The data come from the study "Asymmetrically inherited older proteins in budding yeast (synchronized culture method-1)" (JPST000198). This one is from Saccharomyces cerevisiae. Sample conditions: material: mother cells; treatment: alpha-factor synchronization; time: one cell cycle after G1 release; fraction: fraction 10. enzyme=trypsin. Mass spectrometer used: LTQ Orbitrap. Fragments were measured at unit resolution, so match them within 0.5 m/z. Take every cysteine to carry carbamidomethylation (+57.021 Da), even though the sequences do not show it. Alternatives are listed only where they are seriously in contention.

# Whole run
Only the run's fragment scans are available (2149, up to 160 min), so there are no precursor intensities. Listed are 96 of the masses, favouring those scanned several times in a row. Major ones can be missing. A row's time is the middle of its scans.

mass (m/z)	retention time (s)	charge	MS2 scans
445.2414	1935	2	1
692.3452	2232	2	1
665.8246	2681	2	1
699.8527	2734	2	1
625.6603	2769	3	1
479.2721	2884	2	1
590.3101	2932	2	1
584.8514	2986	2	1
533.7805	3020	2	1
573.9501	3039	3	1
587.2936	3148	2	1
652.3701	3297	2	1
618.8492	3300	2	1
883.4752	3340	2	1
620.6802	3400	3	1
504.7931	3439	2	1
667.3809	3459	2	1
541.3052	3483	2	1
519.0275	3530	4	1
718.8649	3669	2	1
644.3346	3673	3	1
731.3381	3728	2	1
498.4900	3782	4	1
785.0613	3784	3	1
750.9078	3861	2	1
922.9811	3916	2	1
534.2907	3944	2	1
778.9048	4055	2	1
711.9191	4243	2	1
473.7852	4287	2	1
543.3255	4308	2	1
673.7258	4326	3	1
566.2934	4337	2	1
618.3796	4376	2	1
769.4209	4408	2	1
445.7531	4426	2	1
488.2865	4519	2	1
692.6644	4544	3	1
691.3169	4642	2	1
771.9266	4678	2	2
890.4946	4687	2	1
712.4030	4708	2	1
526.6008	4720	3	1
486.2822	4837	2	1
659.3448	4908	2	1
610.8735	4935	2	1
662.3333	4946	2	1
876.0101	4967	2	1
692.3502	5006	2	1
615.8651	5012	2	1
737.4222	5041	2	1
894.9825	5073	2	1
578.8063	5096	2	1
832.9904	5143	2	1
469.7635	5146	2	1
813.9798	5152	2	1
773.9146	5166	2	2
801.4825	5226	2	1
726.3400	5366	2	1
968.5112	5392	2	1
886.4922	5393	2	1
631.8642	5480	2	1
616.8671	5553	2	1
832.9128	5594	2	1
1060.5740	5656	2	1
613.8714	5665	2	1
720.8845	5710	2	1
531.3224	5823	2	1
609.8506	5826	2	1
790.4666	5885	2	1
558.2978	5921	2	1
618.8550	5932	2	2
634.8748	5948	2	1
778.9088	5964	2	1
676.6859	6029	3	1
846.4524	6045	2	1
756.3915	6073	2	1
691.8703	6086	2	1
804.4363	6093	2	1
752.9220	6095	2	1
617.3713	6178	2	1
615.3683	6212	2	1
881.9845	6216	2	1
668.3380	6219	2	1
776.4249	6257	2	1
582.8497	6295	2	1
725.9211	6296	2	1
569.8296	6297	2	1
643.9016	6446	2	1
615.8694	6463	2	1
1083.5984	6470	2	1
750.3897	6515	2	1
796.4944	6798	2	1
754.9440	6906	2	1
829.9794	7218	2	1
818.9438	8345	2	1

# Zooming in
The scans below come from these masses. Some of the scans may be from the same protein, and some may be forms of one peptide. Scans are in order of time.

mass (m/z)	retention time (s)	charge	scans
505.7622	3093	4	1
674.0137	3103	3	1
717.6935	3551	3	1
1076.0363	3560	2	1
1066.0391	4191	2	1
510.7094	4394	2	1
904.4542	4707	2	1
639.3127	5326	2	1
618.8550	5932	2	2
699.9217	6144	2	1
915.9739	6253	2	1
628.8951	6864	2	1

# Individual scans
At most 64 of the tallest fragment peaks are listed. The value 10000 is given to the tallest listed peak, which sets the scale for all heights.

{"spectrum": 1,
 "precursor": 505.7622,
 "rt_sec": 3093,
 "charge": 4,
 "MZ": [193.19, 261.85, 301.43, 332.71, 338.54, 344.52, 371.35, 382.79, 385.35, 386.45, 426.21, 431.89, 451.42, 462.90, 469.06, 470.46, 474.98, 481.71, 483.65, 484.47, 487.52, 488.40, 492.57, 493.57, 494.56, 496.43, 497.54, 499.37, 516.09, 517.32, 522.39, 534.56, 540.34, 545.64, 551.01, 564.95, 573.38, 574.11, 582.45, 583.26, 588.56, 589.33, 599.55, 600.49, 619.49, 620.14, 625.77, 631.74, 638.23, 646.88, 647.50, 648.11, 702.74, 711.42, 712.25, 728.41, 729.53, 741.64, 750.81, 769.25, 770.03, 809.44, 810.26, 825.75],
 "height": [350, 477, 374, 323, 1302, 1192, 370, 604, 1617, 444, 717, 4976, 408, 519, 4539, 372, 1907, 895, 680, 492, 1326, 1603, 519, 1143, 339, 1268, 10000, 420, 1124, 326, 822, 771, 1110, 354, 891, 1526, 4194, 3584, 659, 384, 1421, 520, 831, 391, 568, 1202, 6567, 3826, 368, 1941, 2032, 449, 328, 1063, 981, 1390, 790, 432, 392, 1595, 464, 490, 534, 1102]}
Top hit: KEILDEFDENHKHPIR
Posterior probability: 99%
Next best: none found
Protein: Tryptophan synthase (TRP5, P00931)
Marked peaks:
- 385.35: y3
- 522.39: y4
- 516.09: y8^2
- 344.52: y8^3
- 573.38: y9^2
- 646.88: y10^2
- 431.89: y10^3
- 769.25: y12^2
- 825.75: y13^2
- 588.56: y14^3
- 631.74: y15^3
- 371.35: b3
- 728.41: b6
- 711.42: y11^2 or b6-NH3
- 386.45: y3 iso1
- 729.53: b6 iso1

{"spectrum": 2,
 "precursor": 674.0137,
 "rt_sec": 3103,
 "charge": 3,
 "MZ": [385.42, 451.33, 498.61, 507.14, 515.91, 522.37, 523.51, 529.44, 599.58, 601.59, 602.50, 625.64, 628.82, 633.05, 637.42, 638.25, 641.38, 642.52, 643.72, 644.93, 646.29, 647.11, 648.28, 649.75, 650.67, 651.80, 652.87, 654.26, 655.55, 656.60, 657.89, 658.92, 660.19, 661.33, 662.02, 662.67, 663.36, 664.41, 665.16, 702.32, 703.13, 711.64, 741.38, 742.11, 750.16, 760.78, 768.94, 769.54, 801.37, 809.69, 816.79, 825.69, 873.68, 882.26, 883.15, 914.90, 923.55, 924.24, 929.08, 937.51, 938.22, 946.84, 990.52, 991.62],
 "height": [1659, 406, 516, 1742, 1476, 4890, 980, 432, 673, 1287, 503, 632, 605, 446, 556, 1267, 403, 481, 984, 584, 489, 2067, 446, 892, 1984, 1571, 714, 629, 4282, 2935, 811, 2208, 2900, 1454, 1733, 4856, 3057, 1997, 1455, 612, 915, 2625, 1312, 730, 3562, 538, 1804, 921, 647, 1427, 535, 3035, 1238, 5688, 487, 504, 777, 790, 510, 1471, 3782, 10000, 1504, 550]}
Same neutral mass as scan 1, at another charge and at about the same time. The peaks in common include scan 1's y3, y4, y8^2, y10^2, y12^2 and y13^2.
Top hit: KEILDEFDENHKHPIR
Posterior probability: 99%
Next best: none found
Protein: Tryptophan synthase (TRP5, P00931)
Marked peaks:
- 385.42: y3
- 522.37: y4
- 650.67: y5
- 515.91: y8^2
- 647.11: y10^2
- 711.64: y11^2
- 768.94: y12^2
- 825.69: y13^2
- 882.26: y14^2
- 946.84: y15^2
- 599.58: b5
- 990.52: b8
- 750.16: b12^2
- 923.55: b15^2
- 809.69: b13-H2O^2
- 523.51: y4 iso1
- 991.62: b8 iso1

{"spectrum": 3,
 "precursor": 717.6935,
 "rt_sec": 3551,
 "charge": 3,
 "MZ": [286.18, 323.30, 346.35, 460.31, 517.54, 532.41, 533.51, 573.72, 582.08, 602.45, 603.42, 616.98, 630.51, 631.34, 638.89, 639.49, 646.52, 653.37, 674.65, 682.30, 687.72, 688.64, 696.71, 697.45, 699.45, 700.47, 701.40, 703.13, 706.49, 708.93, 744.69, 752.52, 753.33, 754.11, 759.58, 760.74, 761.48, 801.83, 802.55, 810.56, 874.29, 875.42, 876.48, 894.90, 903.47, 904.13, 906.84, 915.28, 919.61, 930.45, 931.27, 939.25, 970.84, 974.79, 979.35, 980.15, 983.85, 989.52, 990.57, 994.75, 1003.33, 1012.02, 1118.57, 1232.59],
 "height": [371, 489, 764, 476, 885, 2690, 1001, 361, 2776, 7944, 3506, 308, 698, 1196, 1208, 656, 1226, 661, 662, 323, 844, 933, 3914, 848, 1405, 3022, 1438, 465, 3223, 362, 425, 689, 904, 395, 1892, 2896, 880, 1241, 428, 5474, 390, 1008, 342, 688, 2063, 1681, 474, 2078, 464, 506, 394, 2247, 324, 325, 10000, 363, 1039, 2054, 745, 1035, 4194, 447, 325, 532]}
Top hit: KGHPIIICNENDEVWAQK
Posterior probability: 99%
Next best: none found
Protein: Glutamine--fructose-6-phosphate aminotransferase [isomerizing] (GFA1, P14742)
Marked peaks:
- 346.35: y3
- 532.41: y4
- 631.34: y5
- 875.42: y7
- 989.52: y8
- 1118.57: y9
- 1232.59: y10
- 616.98: y10^2
- 753.33: y12^2
- 915.28: y15^2
- 983.85: y16^2
- 1012.02: y17^2
- 323.30: b3
- 646.52: b6
- 759.58: b7
- 919.61: b8
- 460.31: b8^2
- 517.54: b9^2
- 582.08: b10^2
- 638.89: b11^2
- 903.47: b15^2
- 939.25: b16^2
- 1003.33: b17^2
- 696.71: b12^2 or y11^2
- 876.48: y7 iso1
- 990.57: y8 iso1

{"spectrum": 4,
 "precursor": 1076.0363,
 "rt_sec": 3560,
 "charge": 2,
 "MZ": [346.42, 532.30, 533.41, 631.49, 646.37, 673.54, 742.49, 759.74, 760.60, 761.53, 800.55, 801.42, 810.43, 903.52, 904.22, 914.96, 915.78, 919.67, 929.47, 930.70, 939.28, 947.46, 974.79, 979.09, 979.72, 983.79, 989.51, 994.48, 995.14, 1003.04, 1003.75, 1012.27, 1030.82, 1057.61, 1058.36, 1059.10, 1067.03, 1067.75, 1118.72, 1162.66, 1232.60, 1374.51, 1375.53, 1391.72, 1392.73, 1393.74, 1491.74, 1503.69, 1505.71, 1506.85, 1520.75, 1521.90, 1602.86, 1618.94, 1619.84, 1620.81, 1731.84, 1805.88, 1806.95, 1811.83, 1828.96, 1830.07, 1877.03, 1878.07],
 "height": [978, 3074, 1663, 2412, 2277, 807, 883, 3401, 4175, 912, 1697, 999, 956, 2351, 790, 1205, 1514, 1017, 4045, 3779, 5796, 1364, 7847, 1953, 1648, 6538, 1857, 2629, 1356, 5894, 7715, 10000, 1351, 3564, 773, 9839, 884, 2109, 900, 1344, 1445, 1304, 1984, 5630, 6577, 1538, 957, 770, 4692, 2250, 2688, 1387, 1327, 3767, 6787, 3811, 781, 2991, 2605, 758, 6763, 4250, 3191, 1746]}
Same neutral mass as scan 3, in a different charge state and at about the same time. The peaks in common include that scan's y4, y5, y8, y9, y10, y15^2, y16^2 and y17^2.
Top hit: KGHPIIICNENDEVWAQK
Posterior probability: 99%
Next best: none found
Protein: Glutamine--fructose-6-phosphate aminotransferase [isomerizing] (GFA1, P14742)
Marked peaks:
- 346.42: y3
- 532.30: y4
- 631.49: y5
- 760.60: y6
- 989.51: y8
- 1118.72: y9
- 1232.60: y10
- 1392.73: y11
- 1505.71: y12
- 1618.94: y13
- 1731.84: y14
- 1828.96: y15
- 914.96: y15^2
- 983.79: y16^2
- 1012.27: y17^2
- 533.41: b5
- 646.37: b6
- 919.67: b8
- 1162.66: b10
- 1391.72: b12
- 1520.75: b13
- 1619.84: b14
- 1805.88: b15
- 903.52: b15^2
- 1877.03: b16
- 939.28: b16^2
- 1375.53: y11-NH3
- 1811.83: y15-NH3
- 1503.69: b13-NH3
- 1602.86: b14-NH3
- 742.49: b7-NH3 or y6-H2O
- 1003.04: b17^2 or y17-H2O^2
- 1067.03: prec-H2O^2
- 761.53: y6 iso1
- 1393.74: y11 iso1
- 1506.85: y12 iso1
- 1521.90: b13 iso1
- 1620.81: b14 iso1
- 1806.95: b15 iso1
- 1830.07: y15 iso1
- 1878.07: b16 iso1

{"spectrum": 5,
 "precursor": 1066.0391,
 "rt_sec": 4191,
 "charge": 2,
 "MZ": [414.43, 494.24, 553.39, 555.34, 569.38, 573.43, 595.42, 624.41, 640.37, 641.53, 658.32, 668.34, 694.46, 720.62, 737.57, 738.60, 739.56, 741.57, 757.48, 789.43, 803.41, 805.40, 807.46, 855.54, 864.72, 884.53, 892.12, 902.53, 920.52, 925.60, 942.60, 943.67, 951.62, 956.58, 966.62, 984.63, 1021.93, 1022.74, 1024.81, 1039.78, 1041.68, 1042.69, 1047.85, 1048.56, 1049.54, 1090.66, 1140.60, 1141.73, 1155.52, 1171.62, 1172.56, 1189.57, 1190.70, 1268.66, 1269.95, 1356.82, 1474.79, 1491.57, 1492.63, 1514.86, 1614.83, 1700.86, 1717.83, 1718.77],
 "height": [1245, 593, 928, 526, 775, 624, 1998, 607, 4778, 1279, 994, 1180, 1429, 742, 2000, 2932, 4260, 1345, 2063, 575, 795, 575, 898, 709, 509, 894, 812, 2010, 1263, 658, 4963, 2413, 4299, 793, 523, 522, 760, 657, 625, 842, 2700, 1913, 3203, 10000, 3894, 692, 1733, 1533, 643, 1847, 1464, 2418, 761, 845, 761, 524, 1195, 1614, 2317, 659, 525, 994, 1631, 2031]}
Top hit: SIMNATGTSGAVVSNTPEPGLK
Posterior probability: 99%
Next best: none found
Protein: Phosphopantothenoylcysteine decarboxylase subunit SIS2 (SIS2, P36024)
Marked peaks:
- 414.43: y4
- 640.37: y6
- 741.57: y7
- 855.54: y8
- 942.60: y9
- 1041.68: y10
- 1140.60: y11
- 1268.66: y13
- 757.48: y16^2
- 1614.83: y17
- 920.52: b10
- 1090.66: b12
- 1189.57: b13
- 1491.57: b16
- 1717.83: b18
- 925.60: y9-NH3
- 658.32: b7-NH3
- 902.53: b10-H2O
- 1171.62: b13-H2O
- 1700.86: b18-NH3
- 641.53: y6 iso1
- 943.67: y9 iso1
- 1042.69: y10 iso1
- 1141.73: y11 iso1
- 1190.70: b13 iso1
- 1718.77: b18 iso1

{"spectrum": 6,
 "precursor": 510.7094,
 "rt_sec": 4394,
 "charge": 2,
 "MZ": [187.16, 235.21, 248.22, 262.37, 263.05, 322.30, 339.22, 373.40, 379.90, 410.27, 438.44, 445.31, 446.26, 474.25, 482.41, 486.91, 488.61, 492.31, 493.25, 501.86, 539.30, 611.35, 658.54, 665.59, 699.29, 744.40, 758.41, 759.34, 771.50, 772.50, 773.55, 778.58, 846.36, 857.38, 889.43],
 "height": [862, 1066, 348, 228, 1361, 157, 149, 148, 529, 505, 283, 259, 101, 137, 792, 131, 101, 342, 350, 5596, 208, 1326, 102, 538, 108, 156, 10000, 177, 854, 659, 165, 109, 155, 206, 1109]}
Top hit: MMFECFR
Posterior probability: 99%
Next best: none found
Protein: Eukaryotic initiation factor 4F subunit p130 (TIF4632, P39936) (or a close relative)
Marked peaks:
- 322.30: y2
- 482.41: y3
- 611.35: y4
- 758.41: y5
- 379.90: y5^2
- 889.43: y6
- 445.31: y6^2
- 263.05: b2
- 410.27: b3
- 539.30: b4
- 699.29: b5
- 846.36: b6
- 235.21: a2
- 501.86: prec-H2O^2
- 759.34: y5 iso1

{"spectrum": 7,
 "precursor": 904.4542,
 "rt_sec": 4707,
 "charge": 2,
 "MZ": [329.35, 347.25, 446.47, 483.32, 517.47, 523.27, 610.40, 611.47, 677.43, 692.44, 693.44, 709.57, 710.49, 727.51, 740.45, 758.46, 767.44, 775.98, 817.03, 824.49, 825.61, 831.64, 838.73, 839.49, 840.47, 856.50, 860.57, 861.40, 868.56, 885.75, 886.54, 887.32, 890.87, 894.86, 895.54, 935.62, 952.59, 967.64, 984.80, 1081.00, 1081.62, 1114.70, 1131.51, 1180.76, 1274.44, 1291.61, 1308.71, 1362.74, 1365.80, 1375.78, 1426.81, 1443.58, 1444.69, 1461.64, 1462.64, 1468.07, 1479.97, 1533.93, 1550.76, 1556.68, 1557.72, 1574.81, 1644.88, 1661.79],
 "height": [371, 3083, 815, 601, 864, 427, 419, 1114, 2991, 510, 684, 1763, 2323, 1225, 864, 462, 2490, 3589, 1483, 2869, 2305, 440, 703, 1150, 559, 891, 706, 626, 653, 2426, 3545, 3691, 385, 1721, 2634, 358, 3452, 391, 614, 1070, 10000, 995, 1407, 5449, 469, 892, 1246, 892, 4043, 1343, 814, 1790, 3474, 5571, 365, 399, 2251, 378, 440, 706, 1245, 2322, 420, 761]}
Top hit: SAVANGQVEQFCAVLSK
Posterior probability: 99%
Next best: none found
Protein: E3 ubiquitin-protein ligase listerin (RKR1, Q04781)
Marked peaks:
- 347.25: y3
- 446.47: y4
- 517.47: y5
- 677.43: y6
- 824.49: y7
- 952.59: y8
- 1081.62: y9
- 1180.76: y10
- 1308.71: y11
- 1365.80: y12
- 1479.97: y13
- 740.45: y13^2
- 1550.76: y14
- 775.98: y14^2
- 727.51: b8
- 856.50: b9
- 1131.51: b11
- 1291.61: b12
- 1362.74: b13
- 1461.64: b14
- 1574.81: b15
- 1661.79: b16
- 935.62: y8-NH3
- 1533.93: y14-NH3
- 483.32: b6-NH3
- 610.40: b7-H2O
- 611.47: b7-NH3
- 709.57: b8-H2O
- 710.49: b8-NH3
- 839.49: b9-NH3
- 967.64: b10-NH3
- 1444.69: b14-NH3
- 1556.68: b15-H2O
- 1557.72: b15-NH3
- 1644.88: b16-NH3
- 895.54: prec-H2O^2
- 840.47: b9-NH3 iso1
- 1462.64: b14 iso1

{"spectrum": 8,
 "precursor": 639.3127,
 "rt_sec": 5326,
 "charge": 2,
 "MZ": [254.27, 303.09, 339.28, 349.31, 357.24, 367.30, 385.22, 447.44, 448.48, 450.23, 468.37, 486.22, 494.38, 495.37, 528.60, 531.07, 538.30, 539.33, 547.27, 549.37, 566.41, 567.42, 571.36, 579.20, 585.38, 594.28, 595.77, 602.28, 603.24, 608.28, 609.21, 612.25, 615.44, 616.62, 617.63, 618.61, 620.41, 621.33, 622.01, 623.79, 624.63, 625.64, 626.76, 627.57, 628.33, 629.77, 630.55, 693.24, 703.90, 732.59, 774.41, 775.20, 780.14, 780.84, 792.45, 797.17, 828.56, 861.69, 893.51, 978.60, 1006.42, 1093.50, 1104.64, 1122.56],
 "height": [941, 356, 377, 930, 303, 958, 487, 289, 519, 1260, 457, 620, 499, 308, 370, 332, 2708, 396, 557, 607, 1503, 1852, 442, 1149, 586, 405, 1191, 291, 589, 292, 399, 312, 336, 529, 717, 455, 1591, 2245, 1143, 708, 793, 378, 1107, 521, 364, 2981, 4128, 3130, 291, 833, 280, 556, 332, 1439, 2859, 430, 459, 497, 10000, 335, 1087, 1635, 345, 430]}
Top hit: SPSITVNEFFH
Posterior probability: 99%
Next best: none found
Protein: Regulator of calcineurin 2 (RCN2, Q12044)
Marked peaks:
- 303.09: y2
- 450.23: y3
- 579.20: y4
- 693.24: y5
- 792.45: y6
- 893.51: y7
- 1006.42: y8
- 1093.50: y9
- 547.27: y9^2
- 595.77: y10^2
- 385.22: b4
- 486.22: b5
- 585.38: b6
- 1122.56: b10
- 774.41: y6-H2O
- 538.30: y9-H2O^2
- 367.30: b4-H2O
- 567.42: b6-H2O
- 357.24: a4
- 630.55: prec-H2O^2

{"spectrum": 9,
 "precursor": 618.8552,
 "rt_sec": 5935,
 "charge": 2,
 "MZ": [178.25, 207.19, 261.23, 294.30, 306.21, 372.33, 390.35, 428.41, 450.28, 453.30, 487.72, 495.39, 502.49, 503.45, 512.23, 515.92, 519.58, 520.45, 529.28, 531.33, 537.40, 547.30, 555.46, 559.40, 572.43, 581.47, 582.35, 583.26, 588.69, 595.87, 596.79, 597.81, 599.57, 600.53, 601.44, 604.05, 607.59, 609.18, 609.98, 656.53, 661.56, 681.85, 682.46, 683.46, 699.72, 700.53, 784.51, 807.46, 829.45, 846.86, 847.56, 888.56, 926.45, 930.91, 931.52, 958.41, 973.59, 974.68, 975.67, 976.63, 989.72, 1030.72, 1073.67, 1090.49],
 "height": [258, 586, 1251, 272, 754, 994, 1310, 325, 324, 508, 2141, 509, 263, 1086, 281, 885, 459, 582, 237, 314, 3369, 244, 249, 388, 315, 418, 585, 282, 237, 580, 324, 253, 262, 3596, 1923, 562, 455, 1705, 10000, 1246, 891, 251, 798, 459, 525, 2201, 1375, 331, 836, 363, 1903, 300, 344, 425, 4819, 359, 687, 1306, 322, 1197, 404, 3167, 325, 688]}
Top hit: no reliable match

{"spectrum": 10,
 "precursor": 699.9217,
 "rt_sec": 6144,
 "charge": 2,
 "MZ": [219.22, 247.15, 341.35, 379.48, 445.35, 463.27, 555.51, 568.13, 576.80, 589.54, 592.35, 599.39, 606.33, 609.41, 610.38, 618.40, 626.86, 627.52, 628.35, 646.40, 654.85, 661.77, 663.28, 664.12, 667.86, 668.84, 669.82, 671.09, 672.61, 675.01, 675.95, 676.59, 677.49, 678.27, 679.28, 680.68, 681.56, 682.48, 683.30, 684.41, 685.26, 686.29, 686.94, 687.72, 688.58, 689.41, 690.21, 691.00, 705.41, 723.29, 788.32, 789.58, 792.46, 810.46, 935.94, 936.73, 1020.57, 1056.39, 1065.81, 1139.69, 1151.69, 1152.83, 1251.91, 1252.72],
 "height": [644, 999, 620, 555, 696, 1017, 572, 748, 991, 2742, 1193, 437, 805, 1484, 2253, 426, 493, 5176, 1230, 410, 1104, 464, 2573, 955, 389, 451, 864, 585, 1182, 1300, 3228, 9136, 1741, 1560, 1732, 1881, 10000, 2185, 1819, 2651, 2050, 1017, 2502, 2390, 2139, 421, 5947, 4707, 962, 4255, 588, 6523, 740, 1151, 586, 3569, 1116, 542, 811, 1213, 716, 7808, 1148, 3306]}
Top hit: FVSEFISPILIK(+6.02)
Posterior probability: 99%
Next best: none found
Protein: E3 ubiquitin-protein ligase listerin (RKR1, Q04781)
Marked peaks:
- 379.48: y3
- 589.54: y5
- 676.59: y6
- 789.58: y7
- 936.73: y8
- 1065.81: y9
- 1152.83: y10
- 1251.91: y11
- 247.15: b2
- 463.27: b4
- 610.38: b5
- 810.46: b7
- 1020.57: b9
- 568.13: y10-H2O^2
- 445.35: b4-H2O
- 592.35: b5-H2O
- 705.41: b6-H2O
- 792.46: b7-H2O
- 219.22: a2
- 677.49: y6 iso1

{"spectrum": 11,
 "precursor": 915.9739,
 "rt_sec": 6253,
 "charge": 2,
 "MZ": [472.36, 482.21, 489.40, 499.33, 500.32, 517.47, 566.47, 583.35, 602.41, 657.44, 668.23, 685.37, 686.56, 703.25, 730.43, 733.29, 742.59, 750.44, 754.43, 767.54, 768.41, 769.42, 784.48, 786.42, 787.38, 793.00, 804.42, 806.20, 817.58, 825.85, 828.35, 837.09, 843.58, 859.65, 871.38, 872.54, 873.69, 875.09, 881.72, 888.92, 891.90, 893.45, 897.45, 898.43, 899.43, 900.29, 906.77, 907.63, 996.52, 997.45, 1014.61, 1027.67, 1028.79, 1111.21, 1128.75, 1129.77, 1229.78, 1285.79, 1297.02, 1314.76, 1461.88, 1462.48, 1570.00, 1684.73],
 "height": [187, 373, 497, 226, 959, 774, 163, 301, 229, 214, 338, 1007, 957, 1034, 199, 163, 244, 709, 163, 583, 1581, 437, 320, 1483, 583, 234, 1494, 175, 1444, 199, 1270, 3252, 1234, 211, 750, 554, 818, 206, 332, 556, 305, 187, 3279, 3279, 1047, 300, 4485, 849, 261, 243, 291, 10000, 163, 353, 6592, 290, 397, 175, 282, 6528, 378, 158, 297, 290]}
Top hit: TGPNFWTPISQLNLDK
Posterior probability: 99%
Next best: none found
Protein: Ubiquitin carboxyl-terminal hydrolase 12 (UBP12, P39538)
Marked peaks:
- 602.41: y5
- 730.43: y6
- 817.58: y7
- 1027.67: y9
- 1128.75: y10
- 1314.76: y11
- 1461.88: y12
- 837.09: y14^2
- 703.25: b6
- 804.42: b7
- 1014.61: b9
- 1229.78: b11
- 1570.00: b14
- 472.36: y4-NH3
- 499.33: b5-H2O
- 500.32: b5-NH3
- 685.37: b6-H2O
- 786.42: b7-H2O
- 996.52: b9-H2O
- 906.77: prec-H2O^2
- 1028.79: y9 iso1
- 1129.77: y10 iso1

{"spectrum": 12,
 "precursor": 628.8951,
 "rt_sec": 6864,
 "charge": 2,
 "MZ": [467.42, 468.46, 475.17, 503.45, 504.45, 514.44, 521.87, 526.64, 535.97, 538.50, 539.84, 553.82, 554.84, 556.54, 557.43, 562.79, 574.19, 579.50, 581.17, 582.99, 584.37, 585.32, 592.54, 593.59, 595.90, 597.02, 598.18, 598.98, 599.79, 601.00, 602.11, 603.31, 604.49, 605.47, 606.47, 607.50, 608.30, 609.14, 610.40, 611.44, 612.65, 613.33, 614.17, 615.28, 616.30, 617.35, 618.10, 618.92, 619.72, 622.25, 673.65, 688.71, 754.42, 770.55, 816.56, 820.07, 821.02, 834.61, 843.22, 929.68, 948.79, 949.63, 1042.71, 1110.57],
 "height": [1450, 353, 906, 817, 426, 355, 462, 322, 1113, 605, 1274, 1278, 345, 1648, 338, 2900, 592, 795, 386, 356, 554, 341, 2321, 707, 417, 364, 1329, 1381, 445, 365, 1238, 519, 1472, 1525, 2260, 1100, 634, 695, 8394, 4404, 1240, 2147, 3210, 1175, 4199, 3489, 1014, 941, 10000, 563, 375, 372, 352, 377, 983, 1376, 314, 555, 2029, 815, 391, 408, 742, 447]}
Top hit: TLILSILNEIK
Posterior probability: 95%
Next best: none found
Protein: Mediator of RNA polymerase II transcription subunit 16 (SIN4, P32259)
Marked peaks:
- 503.45: y4
- 616.30: y5
- 816.56: y7
- 929.68: y8
- 1042.71: y9
- 754.42: b7
- 1110.57: b10
- 619.72: prec-H2O^2

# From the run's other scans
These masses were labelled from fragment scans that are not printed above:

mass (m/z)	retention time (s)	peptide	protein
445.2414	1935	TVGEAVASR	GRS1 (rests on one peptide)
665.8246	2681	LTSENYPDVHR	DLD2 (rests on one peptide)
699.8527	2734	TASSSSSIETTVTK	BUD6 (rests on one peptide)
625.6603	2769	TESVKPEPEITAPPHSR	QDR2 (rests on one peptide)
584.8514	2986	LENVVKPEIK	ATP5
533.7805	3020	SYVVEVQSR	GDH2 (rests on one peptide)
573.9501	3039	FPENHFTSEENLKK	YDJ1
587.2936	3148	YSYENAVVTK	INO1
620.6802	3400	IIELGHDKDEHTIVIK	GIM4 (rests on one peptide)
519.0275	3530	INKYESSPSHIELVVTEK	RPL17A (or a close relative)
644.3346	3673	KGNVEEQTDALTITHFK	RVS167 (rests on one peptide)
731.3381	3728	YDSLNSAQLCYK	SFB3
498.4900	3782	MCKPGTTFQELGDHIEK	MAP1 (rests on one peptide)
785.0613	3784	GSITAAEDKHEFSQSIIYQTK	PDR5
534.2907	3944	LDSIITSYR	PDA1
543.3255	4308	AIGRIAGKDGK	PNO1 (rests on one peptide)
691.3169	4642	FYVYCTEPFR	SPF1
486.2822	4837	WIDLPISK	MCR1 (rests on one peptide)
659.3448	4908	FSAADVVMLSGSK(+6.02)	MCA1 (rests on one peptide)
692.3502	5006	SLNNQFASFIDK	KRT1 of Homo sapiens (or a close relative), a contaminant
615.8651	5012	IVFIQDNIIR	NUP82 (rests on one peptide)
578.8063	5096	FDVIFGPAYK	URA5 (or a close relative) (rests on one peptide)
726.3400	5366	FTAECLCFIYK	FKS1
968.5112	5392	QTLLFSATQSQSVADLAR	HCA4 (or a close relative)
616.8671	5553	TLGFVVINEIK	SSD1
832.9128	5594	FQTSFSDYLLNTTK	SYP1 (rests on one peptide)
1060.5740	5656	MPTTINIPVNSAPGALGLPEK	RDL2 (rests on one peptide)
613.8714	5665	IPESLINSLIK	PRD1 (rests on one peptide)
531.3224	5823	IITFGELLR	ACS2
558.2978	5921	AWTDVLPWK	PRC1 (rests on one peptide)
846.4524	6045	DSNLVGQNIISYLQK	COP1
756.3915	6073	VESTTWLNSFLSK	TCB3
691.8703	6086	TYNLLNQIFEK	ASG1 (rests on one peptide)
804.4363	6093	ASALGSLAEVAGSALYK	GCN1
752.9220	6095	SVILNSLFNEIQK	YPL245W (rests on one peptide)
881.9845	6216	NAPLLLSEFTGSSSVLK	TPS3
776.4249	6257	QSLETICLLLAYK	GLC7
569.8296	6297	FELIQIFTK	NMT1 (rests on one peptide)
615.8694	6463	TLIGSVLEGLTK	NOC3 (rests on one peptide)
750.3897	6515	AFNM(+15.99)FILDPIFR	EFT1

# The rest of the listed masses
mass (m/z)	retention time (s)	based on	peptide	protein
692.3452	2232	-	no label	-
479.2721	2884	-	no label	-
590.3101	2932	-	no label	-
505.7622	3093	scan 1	KEILDEFDENHKHPIR	TRP5
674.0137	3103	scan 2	KEILDEFDENHKHPIR	TRP5
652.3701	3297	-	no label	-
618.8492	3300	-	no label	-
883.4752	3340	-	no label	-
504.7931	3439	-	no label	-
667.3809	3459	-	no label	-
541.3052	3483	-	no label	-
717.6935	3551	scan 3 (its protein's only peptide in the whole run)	KGHPIIICNENDEVWAQK	GFA1 (rests on one peptide)
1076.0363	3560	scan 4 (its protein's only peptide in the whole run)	KGHPIIICNENDEVWAQK	GFA1 (rests on one peptide)
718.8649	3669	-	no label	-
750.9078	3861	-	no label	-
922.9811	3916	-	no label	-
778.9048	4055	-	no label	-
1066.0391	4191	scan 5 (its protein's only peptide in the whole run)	SIMNATGTSGAVVSNTPEPGLK	SIS2 (rests on one peptide)
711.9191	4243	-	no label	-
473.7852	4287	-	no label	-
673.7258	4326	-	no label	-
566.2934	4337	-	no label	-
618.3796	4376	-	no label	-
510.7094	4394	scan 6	MMFECFR	TIF4632 (or a close relative)
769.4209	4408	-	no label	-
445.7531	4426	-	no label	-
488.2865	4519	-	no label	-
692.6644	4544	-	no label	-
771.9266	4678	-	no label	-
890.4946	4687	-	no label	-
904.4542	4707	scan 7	SAVANGQVEQFCAVLSK	RKR1
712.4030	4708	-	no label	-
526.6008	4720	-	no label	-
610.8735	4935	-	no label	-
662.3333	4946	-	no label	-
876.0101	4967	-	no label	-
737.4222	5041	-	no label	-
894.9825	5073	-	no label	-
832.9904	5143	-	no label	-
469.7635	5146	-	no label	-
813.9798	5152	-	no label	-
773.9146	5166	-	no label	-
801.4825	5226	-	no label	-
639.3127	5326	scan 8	SPSITVNEFFH	RCN2
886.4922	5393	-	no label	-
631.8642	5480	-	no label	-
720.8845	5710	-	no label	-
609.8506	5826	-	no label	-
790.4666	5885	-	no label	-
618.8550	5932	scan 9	no label	-
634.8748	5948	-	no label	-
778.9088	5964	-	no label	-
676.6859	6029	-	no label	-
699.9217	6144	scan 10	FVSEFISPILIK(+6.02)	RKR1
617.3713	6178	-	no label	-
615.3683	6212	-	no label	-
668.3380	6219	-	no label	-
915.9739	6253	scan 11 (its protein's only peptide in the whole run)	TGPNFWTPISQLNLDK	UBP12 (rests on one peptide)
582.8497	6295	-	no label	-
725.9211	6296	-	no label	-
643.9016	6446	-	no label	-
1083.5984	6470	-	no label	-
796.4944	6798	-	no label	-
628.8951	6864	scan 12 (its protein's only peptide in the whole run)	TLILSILNEIK	SIN4 (rests on one peptide)
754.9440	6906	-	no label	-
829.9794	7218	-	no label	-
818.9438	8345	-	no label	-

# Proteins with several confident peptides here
- Scans 7 and 10: 2 peptides of E3 ubiquitin-protein ligase listerin (RKR1, Q04781). These scans cover residues 661-677 and 1386-1397 of its 1562 residues.